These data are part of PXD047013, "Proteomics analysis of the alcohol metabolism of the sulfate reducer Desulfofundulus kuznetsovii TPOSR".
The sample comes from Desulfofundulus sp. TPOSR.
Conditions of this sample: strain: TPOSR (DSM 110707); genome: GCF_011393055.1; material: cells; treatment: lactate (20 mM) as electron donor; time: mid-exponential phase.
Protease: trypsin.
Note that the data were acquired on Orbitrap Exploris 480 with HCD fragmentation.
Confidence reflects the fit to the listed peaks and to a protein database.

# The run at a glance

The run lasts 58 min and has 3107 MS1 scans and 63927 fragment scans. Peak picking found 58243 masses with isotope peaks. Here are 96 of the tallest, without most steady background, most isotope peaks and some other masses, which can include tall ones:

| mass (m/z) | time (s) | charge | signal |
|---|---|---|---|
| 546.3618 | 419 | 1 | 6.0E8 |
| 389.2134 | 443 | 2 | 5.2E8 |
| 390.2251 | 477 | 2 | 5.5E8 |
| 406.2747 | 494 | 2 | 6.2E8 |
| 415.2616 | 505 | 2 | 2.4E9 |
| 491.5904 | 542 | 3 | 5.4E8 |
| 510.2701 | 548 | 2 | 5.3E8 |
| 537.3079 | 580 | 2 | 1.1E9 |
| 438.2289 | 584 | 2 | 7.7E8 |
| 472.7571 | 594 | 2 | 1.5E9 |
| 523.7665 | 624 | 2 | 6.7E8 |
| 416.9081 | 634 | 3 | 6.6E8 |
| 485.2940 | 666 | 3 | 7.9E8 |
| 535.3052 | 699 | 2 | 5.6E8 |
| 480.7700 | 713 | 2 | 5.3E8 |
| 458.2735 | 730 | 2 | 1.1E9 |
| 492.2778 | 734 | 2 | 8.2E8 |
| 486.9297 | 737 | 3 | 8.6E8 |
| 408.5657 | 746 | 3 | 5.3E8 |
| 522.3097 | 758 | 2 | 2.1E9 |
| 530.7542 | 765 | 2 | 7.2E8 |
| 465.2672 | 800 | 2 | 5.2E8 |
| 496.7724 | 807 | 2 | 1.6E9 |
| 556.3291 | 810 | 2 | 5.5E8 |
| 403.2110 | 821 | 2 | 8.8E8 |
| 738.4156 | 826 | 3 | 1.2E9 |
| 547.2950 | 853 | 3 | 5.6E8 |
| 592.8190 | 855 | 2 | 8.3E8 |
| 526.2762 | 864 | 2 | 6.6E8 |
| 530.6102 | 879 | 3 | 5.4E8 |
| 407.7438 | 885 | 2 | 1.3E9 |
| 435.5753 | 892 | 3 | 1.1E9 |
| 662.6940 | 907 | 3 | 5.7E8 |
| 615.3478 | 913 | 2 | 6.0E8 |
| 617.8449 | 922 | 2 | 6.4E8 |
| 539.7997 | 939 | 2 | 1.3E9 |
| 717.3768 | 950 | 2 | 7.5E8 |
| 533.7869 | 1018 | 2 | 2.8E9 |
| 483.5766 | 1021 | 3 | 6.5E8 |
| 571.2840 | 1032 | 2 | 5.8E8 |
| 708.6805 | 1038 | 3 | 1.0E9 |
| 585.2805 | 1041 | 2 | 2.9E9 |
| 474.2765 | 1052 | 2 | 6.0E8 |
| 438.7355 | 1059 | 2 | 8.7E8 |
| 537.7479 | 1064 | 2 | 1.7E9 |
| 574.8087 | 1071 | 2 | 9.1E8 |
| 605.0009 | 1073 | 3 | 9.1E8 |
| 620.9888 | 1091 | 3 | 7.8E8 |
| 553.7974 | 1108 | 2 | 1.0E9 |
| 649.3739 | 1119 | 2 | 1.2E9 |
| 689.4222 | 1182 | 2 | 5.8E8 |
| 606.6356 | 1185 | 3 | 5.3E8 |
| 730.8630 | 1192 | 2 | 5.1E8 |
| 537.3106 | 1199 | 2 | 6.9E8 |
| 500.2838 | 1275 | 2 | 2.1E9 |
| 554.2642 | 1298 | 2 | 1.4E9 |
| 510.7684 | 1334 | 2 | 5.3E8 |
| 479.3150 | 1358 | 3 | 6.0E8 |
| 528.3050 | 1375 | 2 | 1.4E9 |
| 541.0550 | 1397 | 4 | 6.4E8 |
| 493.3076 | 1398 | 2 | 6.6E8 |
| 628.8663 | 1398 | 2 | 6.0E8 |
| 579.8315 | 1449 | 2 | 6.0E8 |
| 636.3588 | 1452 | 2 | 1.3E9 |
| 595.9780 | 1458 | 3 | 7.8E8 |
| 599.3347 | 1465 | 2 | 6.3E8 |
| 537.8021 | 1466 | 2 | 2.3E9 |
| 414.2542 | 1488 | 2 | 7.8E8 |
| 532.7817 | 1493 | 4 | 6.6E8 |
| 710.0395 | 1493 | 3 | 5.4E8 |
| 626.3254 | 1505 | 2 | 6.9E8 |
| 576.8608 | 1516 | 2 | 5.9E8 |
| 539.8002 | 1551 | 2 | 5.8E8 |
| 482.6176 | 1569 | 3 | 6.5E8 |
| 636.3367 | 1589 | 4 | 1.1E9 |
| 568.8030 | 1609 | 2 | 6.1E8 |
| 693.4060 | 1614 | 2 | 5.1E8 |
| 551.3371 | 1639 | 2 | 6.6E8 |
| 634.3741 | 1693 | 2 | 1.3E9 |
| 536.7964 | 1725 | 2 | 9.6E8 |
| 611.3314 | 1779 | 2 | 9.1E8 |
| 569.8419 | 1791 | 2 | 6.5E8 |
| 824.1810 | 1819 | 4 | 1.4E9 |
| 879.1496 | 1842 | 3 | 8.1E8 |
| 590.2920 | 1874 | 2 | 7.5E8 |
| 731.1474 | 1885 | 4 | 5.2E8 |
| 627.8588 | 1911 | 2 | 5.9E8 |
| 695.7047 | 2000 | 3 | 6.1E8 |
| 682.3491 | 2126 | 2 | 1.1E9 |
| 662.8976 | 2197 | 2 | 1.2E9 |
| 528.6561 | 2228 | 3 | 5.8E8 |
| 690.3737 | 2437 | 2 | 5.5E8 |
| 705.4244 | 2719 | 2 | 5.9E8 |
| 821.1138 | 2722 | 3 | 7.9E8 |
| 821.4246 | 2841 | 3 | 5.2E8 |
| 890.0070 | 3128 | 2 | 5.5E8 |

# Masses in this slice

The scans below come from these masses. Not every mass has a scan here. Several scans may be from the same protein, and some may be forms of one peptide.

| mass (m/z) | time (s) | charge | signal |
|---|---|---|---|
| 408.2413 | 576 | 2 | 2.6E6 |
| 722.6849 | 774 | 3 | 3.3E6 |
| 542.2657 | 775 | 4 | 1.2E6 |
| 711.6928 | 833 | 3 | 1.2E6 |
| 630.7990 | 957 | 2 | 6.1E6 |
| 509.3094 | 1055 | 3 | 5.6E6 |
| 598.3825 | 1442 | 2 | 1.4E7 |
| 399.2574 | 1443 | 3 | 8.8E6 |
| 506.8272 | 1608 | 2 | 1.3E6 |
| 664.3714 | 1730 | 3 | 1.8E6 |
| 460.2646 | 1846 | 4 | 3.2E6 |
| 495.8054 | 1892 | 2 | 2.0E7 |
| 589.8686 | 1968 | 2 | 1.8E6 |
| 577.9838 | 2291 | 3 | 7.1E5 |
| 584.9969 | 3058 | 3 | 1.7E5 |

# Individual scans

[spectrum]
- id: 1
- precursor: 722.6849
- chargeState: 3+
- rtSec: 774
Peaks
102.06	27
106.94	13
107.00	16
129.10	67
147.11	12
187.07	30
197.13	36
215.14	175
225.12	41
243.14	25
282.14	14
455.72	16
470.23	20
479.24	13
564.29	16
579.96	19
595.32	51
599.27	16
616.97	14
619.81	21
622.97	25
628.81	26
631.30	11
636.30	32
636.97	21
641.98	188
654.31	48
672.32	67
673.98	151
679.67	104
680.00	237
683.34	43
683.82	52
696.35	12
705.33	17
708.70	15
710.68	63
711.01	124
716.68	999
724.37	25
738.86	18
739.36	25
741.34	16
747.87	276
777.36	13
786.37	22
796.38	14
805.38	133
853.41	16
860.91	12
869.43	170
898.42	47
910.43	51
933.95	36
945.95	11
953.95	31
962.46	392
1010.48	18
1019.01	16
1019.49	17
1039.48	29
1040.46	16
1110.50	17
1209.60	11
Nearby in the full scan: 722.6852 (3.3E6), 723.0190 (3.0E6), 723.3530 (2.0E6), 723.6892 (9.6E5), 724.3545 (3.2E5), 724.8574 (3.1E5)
Peak identities: 147.11 y(1); 595.32 y(4); 724.37 y(5); 853.41 y(6); 910.43 y(7); 455.72 y(7)²⁺; 1039.48 y(8); 1110.50 y(9); 683.34 y(11)²⁺; 747.87 y(12)²⁺; 805.38 y(13)²⁺; 869.43 y(14)²⁺; 933.95 y(15)²⁺; 622.97 y(15)³⁺; 962.46 y(16)²⁺; 641.98 y(16)³⁺; 1019.01 y(17)²⁺; 679.67 y(17)³⁺; 243.14 b(2); 672.32 b(6); 479.24 b(8)²⁺; 564.29 b(10)²⁺; 628.81 b(11)²⁺; 786.37 b(14)²⁺; 945.95 b(16)²⁺; 1010.48 b(17)²⁺; 129.10 y(1)-H2O; 738.86 y(12)-H2O²⁺; 739.36 y(12)-NH3²⁺; 796.38 y(13)-H2O²⁺; 860.91 y(14)-NH3²⁺; 953.95 y(16)-NH3²⁺; 225.12 b(2)-H2O; 282.14 b(3)-H2O; 654.31 b(6)-H2O; 470.23 b(8)-H2O²⁺; 619.81 b(11)-H2O²⁺; 777.36 b(14)-H2O²⁺; 102.06 a(1); 215.14 a(2); 716.68 p-H2O³⁺; 187.07 int. GE
Proposed peptide: ELGEKDERVAEGEEYREK
Confidence: very strong, 99%
Protein: Lon protease (lon, A0A1M6FKV4, Desulfofundulus thermosubterraneus)

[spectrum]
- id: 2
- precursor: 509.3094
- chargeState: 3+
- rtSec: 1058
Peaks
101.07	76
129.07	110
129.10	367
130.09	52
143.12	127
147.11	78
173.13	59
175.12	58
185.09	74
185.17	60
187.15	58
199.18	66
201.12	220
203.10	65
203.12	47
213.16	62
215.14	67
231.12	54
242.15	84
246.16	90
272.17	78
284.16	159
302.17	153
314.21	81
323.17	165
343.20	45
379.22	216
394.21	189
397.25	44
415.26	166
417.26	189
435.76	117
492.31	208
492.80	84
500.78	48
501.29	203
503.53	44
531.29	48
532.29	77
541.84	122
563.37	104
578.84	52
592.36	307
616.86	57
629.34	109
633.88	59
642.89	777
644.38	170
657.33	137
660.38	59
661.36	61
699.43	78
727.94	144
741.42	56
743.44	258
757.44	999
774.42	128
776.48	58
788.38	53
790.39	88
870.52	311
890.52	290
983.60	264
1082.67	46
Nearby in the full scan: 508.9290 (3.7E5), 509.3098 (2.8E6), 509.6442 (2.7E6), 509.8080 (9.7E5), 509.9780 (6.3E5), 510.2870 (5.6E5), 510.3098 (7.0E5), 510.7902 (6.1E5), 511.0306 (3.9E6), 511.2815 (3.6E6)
Peak identities: 147.11 y(1); 417.26 y(3); 532.29 y(4); 660.38 y(5); 757.44 y(6); 379.22 y(6)²⁺; 870.52 y(7); 435.76 y(7)²⁺; 983.60 y(8); 492.31 y(8)²⁺; 1082.67 y(9); 541.84 y(9)²⁺; 592.36 y(10)²⁺; 642.89 y(11)²⁺; 699.43 y(12)²⁺; 727.94 y(13)²⁺; 129.07 b(2); 242.15 b(3); 343.20 b(4); 129.10 y(1)-H2O; 130.09 y(1)-NH3; 633.88 y(11)-H2O²⁺; 101.07 a(2); 173.13 int. TV-CO; 185.09 int. TT-H2O; 185.17 int. VI-CO; 187.15 int. IT-CO; 201.12 int. TV; 203.10 int. TT; 213.16 int. VI; 215.14 int. IT; 284.16 int. TTV-H2O; 302.17 int. TTV; 314.21 int. TVI; 415.26 int. ITTV
Proposed peptide: AGITTVILPKDNRK
Confidence: very strong, 99%
Protein: Lon protease (lon, A0A1M6FKV4, Desulfofundulus thermosubterraneus)
Likely interfering peptide: KFVIEQVR/2 at m/z 509.81, with 175.12 y(1); 531.29 y(4); 644.38 y(5); 743.44 y(6); 890.52 y(7)

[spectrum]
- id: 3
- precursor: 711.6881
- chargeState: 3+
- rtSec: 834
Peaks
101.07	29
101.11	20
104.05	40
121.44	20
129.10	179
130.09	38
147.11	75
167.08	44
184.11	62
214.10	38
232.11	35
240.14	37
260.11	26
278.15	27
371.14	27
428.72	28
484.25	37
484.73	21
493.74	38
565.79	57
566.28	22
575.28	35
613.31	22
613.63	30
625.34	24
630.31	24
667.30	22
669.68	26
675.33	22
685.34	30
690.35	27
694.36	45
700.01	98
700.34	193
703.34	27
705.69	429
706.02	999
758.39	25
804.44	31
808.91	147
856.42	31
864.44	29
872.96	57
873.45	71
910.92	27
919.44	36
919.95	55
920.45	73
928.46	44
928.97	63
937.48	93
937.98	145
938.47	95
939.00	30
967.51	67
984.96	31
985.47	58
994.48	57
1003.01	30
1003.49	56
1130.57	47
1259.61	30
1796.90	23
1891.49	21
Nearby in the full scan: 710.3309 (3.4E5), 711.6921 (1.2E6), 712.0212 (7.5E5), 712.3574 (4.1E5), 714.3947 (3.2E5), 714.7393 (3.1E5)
Peak identities: 147.11 y(1); 278.15 y(2); 804.44 y(6); 967.51 y(7); 1130.57 y(8); 565.79 y(8)²⁺; 1259.61 y(9); 630.31 y(9)²⁺; 694.36 y(10)²⁺; 758.39 y(11)²⁺; 808.91 y(12)²⁺; 872.96 y(13)²⁺; 937.48 y(14)²⁺; 1003.01 y(15)²⁺; 260.11 b(2); 1003.49 b(8); 864.44 b(13)²⁺; 928.46 b(14)²⁺; 129.10 y(1)-H2O; 130.09 y(1)-NH3; 928.97 y(14)-NH3²⁺; 994.48 y(15)-NH3²⁺; 371.14 b(3)-H2O; 428.72 b(7)-H2O²⁺; 985.47 b(8)-H2O; 493.74 b(8)-NH3²⁺; 919.44 b(14)-H2O²⁺; 919.95 b(14)-NH3²⁺; 984.96 b(15)-H2O²⁺; 101.07 a(1); 232.11 a(2); 705.69 p-H2O³⁺; 706.02 p-NH3³⁺; 101.11 Imm-K; 104.05 Imm-M; 920.45 b(14)-NH3²⁺+i; 937.98 y(14)²⁺+i
Proposed peptide: QMEKTQKEYYLREQMK
Confidence: very strong, 99%
Protein: Lon protease (lon, A0A1M6FKV4, Desulfofundulus thermosubterraneus)

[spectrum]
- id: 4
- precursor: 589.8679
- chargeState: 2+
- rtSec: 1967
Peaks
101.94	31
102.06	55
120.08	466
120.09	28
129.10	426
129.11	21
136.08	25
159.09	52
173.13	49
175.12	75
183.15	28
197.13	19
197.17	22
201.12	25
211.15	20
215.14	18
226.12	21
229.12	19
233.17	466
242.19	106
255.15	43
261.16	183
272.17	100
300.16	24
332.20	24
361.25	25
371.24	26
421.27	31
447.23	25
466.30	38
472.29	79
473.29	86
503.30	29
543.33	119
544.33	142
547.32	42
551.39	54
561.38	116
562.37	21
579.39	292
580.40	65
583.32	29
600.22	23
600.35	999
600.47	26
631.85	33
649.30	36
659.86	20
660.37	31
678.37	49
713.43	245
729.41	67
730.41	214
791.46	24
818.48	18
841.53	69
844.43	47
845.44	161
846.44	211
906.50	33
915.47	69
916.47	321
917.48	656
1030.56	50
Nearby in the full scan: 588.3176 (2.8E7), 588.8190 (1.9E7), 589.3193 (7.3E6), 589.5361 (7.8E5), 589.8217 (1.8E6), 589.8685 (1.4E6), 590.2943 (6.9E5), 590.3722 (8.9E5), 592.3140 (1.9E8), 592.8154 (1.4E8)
Peak identities: 175.12 y(1); 503.30 y(5); 600.35 y(6); 713.43 y(7); 841.53 y(8); 421.27 y(8)²⁺; 466.30 b(4); 579.39 b(5); 371.24 y(3)-H2O; 583.32 y(6)-NH3; 561.38 b(5)-H2O; 197.13 a(2); 551.39 a(5); 129.11 Imm-R
Proposed peptide: (pyro)-QLLKLPGGTIR
Confidence: very strong, 98%
Protein: Lon protease (lon, A0A1M6FKV4, Desulfofundulus thermosubterraneus)
Likely interfering peptide: FLADWATVPR/2 at m/z 588.32, with 261.16 b(2); 272.17 y(2); 332.20 b(3); 447.23 b(4); 472.29 y(4); 543.33 y(5); 729.41 y(6); 844.43 y(7); 915.47 y(8)

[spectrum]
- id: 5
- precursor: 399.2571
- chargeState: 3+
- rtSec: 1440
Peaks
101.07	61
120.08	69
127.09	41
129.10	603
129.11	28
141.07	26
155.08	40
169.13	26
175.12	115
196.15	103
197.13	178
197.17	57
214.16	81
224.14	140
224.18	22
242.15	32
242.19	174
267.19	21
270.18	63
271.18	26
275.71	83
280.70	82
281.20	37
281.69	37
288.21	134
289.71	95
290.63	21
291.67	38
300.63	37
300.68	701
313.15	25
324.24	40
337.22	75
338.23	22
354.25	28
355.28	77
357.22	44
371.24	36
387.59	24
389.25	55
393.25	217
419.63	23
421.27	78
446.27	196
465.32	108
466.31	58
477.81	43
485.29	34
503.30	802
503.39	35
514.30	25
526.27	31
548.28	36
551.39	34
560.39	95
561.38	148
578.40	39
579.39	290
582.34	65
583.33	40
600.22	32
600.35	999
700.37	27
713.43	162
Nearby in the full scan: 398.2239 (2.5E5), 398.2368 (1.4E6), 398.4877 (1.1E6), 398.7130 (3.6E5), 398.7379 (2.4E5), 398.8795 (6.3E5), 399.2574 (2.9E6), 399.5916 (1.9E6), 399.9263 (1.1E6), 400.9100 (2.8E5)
Against scan 4, this peptide measures about 17.03 Da heavier. Shared peaks include that scan's y(1), y(5), y(6), y(7) and y(8)²⁺.
Peak identities: 175.12 y(1); 288.21 y(2); 389.25 y(3); 446.27 y(4); 503.30 y(5); 600.35 y(6); 300.68 y(6)²⁺; 713.43 y(7); 357.22 y(7)²⁺; 421.27 y(8)²⁺; 477.81 y(9)²⁺; 242.15 b(2); 271.18 y(2)-NH3; 371.24 y(3)-H2O; 485.29 y(5)-H2O; 582.34 y(6)-H2O; 583.33 y(6)-NH3; 291.67 y(6)-H2O²⁺; 224.14 b(2)-H2O; 337.22 b(3)-H2O; 465.32 b(4)-H2O; 466.31 b(4)-NH3; 578.40 b(5)-H2O; 579.39 b(5)-NH3; 289.71 b(5)-H2O²⁺; 338.23 b(6)-H2O²⁺; 101.07 a(1); 214.16 a(2); 393.25 p-H2O³⁺; 127.09 int. PG-CO; 155.08 int. PG; 242.19 int. LK; 313.15 int. PGGT; 129.11 Imm-R
Proposed peptide: QLLKLPGGTIR
Confidence: very strong, 99%
Protein: Lon protease (lon, A0A1M6FKV4, Desulfofundulus thermosubterraneus)

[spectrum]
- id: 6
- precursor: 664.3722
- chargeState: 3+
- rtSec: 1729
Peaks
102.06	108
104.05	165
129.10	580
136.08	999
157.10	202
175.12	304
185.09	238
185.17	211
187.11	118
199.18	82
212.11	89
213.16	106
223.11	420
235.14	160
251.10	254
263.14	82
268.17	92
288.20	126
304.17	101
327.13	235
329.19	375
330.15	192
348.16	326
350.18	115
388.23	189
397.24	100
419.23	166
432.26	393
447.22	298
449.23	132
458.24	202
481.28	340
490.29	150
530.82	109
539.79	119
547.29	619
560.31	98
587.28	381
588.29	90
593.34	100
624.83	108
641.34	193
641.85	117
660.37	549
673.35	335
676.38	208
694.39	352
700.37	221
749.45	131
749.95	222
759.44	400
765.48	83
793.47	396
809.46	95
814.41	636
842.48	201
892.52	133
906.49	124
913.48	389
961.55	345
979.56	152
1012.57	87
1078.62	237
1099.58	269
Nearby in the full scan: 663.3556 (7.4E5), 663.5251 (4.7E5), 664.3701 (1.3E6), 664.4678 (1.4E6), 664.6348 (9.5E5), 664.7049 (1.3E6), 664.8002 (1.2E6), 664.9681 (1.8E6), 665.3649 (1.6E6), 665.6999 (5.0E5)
Peak identities: 175.12 y(1); 329.19 y(3); 458.24 y(4); 587.28 y(5); 700.37 y(6); 814.41 y(7); 913.48 y(8); 1099.58 y(10); 593.34 b(5); 694.39 b(6); 793.47 b(7); 397.24 b(7)²⁺; 892.52 b(8); 979.56 b(9); 490.29 b(9)²⁺; 1078.62 b(10); 676.38 b(6)-H2O; 388.23 b(7)-H2O²⁺; 961.55 b(9)-H2O; 481.28 b(9)-H2O²⁺; 530.82 b(10)-H2O²⁺; 102.06 Imm-E
Proposed peptide: RIPPETVVSVVNLEEPGR
Confidence: very strong, 99%
Protein: Lon protease (lon, A0A1M6FKV4, Desulfofundulus thermosubterraneus)

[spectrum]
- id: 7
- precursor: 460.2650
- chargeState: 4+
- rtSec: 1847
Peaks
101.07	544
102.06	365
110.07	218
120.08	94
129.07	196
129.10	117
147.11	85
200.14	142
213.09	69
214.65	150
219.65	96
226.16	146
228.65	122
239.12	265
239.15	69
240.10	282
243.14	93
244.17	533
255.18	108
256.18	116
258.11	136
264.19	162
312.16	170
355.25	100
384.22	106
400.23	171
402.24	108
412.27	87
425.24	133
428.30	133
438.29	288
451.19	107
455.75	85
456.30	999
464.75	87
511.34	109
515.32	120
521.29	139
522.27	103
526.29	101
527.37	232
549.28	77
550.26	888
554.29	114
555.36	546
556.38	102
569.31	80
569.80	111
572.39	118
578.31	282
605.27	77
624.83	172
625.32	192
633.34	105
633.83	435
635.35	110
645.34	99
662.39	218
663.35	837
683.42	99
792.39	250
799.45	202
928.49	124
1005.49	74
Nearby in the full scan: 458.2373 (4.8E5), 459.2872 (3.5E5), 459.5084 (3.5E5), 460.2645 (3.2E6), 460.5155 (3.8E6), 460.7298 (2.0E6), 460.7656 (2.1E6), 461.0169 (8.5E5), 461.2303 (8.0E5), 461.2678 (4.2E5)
Peak identities: 147.11 y(1); 244.17 y(2); 402.24 y(4); 515.32 y(5); 662.39 y(6); 799.45 y(7); 400.23 y(7)²⁺; 928.49 y(8); 464.75 y(8)²⁺; 521.29 y(9)²⁺; 578.31 y(10)²⁺; 256.18 b(2); 355.25 b(3); 456.30 b(4); 228.65 b(4)²⁺; 555.36 b(5); 683.42 b(6); 129.10 y(1)-H2O; 226.16 y(2)-H2O; 384.22 y(4)-H2O; 455.75 y(8)-H2O²⁺; 569.31 y(10)-H2O²⁺; 569.80 y(10)-NH3²⁺; 633.34 y(11)-H2O²⁺; 633.83 y(11)-NH3²⁺; 239.15 b(2)-NH3; 120.08 b(2)-NH3²⁺; 438.29 b(4)-H2O; 219.65 b(4)-H2O²⁺; 428.30 a(4); 527.37 a(5); 243.14 int. LE; 101.07 Imm-Q; 102.06 Imm-E; 110.07 Imm-H
Proposed peptide: VRVTVQNLEHFLGTPK
Confidence: very strong, 99%
Protein: Lon protease (lon, A0A1M6FKV4, Desulfofundulus thermosubterraneus)

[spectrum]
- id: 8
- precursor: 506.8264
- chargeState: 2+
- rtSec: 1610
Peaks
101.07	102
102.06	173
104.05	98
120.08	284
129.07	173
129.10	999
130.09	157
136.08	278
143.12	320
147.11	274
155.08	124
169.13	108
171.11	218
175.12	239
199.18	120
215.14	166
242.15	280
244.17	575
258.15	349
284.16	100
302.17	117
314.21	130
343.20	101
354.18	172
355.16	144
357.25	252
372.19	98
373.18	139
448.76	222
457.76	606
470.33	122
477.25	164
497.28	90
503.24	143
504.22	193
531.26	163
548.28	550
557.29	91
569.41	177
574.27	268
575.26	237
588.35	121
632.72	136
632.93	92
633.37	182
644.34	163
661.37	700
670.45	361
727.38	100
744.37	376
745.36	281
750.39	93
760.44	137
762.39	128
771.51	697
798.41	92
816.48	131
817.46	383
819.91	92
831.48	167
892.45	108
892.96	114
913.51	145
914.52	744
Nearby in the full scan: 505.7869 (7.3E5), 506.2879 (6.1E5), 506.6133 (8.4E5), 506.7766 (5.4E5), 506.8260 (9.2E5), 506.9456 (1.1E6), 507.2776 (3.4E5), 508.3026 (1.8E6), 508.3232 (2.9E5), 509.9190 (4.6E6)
Relative to scan 2, this peptide measures about 513.27 Da lighter. Shared peaks include scan 2's b(2), b(3), b(4) and y(1). Moved by the same mass: that scan's y(6) to 244.17 (y(2) here), y(7) to 357.25 (y(3) here), y(8) to 470.33 (y(4) here), y(9) to 569.41 (y(5) here).
Peak identities: 147.11 y(1); 244.17 y(2); 357.25 y(3); 470.33 y(4); 569.41 y(5); 670.45 y(6); 771.51 y(7); 129.07 b(2); 242.15 b(3); 343.20 b(4); 129.10 y(1)-H2O; 130.09 y(1)-NH3; 101.07 a(2); 284.16 int. TTV-H2O; 302.17 int. TTV; 314.21 int. TVI
Proposed peptide: AGITTVILPK
Confidence: very strong, 99%
Protein: Lon protease (lon, A0A1M6FKV4, Desulfofundulus thermosubterraneus)

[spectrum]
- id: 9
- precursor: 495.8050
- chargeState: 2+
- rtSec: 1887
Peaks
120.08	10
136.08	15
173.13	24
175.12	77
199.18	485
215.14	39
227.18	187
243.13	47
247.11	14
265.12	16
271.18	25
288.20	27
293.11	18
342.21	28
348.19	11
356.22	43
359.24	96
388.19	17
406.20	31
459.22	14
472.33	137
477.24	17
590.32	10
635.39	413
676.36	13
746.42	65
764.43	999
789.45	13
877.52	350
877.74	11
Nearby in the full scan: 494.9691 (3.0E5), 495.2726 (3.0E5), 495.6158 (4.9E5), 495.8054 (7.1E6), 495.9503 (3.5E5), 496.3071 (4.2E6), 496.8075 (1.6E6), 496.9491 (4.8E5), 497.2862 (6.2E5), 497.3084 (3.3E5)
Peak identities: 175.12 y(1); 288.20 y(2); 359.24 y(3); 472.33 y(4); 635.39 y(5); 764.43 y(6); 877.52 y(7); 227.18 b(2); 356.22 b(3); 271.18 y(2)-NH3; 342.21 y(3)-NH3; 746.42 y(6)-H2O; 199.18 a(2); 215.14 int. LE-CO; 243.13 int. LE; 265.12 int. EY-CO; 293.11 int. EY; 348.19 int. YLA; 388.19 int. LEY-H2O; 406.20 int. LEY; 477.24 int. EYLA; 136.08 Imm-Y
Proposed peptide: ILEYLAIR
Confidence: very strong, 99%
Protein: Lon protease (lon, A0A1M6FKV4, Desulfofundulus thermosubterraneus)

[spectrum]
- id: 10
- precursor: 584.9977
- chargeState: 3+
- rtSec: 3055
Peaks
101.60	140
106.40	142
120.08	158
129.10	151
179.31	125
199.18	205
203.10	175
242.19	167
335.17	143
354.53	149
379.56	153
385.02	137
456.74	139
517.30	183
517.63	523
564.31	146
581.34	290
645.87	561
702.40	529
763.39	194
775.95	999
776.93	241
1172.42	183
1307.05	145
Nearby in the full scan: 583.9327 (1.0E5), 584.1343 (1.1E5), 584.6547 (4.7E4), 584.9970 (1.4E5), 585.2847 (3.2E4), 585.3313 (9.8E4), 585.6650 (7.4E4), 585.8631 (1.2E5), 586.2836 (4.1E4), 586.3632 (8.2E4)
Peak identities: 517.30 y(8)²⁺; 581.34 y(9)²⁺; 645.87 y(10)²⁺; 702.40 y(11)²⁺; 775.95 y(12)²⁺; 517.63 y(12)³⁺; 203.10 b(2); 242.19 int. KL; 120.08 Imm-F
Proposed peptide: TTFLEKLIAEFERR
Confidence: strong, 90%
Protein: Molybdopterin guanine dinucleotide biosynthesis accessory protein MobB (SAMN02745219_00096, A0A1M6AC92, Desulfofundulus thermosubterraneus)

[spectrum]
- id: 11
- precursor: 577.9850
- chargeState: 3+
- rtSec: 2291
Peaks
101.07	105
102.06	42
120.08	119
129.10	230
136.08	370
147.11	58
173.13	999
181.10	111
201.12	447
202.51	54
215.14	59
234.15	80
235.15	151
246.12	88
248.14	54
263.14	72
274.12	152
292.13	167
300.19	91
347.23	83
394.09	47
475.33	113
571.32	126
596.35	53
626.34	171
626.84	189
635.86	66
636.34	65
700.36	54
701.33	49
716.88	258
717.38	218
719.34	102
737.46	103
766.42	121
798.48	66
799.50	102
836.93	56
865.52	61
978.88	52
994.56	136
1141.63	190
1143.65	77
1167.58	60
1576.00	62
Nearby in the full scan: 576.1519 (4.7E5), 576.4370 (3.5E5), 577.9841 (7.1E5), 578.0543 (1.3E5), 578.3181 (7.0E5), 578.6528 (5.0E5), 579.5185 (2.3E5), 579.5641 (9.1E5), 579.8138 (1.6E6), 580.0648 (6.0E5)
Peak identities: 147.11 y(1); 234.15 y(2); 347.23 y(3); 475.33 y(4); 737.46 y(6); 865.52 y(7); 994.56 y(8); 1141.63 y(9); 571.32 y(9)²⁺; 716.88 y(11)²⁺; 766.42 y(12)²⁺; 201.12 b(2); 300.19 b(3); 129.10 y(1)-H2O; 626.34 y(10)-H2O²⁺; 626.84 y(10)-NH3²⁺; 173.13 a(2); 235.15 int. VY-CO; 263.14 int. VY; 292.13 int. YQ; 101.07 Imm-Q; 102.06 Imm-E; 120.08 Imm-F; 136.08 Imm-Y
Proposed peptide: SLVYQFEQYVKLSK
Confidence: very strong, 99%
Protein: Lon protease (lon, A0A1M6FKV4, Desulfofundulus thermosubterraneus)

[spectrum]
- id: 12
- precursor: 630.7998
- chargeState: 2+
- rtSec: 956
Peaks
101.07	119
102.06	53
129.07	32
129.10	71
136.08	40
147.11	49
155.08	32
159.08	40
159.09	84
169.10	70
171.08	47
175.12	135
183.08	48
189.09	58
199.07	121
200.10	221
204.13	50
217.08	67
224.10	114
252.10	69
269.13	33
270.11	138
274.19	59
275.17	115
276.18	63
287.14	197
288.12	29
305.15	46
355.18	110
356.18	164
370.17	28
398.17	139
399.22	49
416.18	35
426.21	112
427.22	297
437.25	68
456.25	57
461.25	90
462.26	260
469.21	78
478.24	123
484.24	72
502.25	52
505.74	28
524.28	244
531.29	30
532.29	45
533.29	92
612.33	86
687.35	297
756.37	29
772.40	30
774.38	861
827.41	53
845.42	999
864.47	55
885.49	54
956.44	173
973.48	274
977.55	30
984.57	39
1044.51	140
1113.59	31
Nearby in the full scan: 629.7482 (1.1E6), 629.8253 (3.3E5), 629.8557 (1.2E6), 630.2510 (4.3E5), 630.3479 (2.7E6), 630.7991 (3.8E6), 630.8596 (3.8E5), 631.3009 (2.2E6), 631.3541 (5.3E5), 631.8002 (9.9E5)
Peak identities: 175.12 y(1); 274.19 y(2); 437.25 y(3); 524.28 y(4); 687.35 y(5); 774.38 y(6); 845.42 y(7); 973.48 y(8); 1044.51 y(9); 217.08 b(2); 288.12 b(3); 416.18 b(4); 756.37 y(6)-H2O; 827.41 y(7)-H2O; 956.44 y(8)-NH3; 478.24 y(8)-H2O²⁺; 199.07 b(2)-H2O; 270.11 b(3)-H2O; 398.17 b(4)-H2O; 469.21 b(5)-H2O; 102.06 a(1); 189.09 a(2); 159.08 int. SA; 200.10 int. AQ; 269.13 int. SAQ-H2O; 287.14 int. SAQ; 101.07 Imm-Q; 136.08 Imm-Y
Proposed peptide: ESAQASYSYVR
Confidence: very strong, 99%
Protein: Lon protease (lon, A0A1M6FKV4, Desulfofundulus thermosubterraneus)

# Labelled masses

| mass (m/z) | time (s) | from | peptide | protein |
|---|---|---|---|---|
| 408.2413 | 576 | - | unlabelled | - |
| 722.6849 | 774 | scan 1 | ELGEKDERVAEGEEYREK | lon |
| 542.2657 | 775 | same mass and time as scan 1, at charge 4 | ELGEKDERVAEGEEYREK | lon |
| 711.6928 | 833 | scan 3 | QMEKTQKEYYLREQMK | lon |
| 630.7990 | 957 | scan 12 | ESAQASYSYVR | lon |
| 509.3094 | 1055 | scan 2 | AGITTVILPKDNRK | lon |
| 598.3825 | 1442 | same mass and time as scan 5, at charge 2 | QLLKLPGGTIR | lon |
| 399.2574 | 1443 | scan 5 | QLLKLPGGTIR | lon |
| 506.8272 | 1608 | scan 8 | AGITTVILPK | lon |
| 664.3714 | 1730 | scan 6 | RIPPETVVSVVNLEEPGR | lon |
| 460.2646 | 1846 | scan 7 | VRVTVQNLEHFLGTPK | lon |
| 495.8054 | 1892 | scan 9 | ILEYLAIR | lon |
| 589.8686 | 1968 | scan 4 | (pyro)-QLLKLPGGTIR | lon |
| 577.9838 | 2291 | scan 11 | SLVYQFEQYVKLSK | lon |
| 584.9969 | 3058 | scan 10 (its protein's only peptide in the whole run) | TTFLEKLIAEFERR | Molybdopterin guanine dinucleotide biosynthesis accessory protein MobB (A0A1M6AC92) (rests on one peptide) |

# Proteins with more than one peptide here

- Scans 1, 2, 3, 4, 5, 6, 7, 8, 9, 11 and 12: 10 peptides of Lon protease (lon, A0A1M6FKV4, Desulfofundulus thermosubterraneus). These scans cover residues 76-86, 130-161, 217-232, 237-254, 331-338, 565-580, 633-643 and 726-739 of its 811 residues.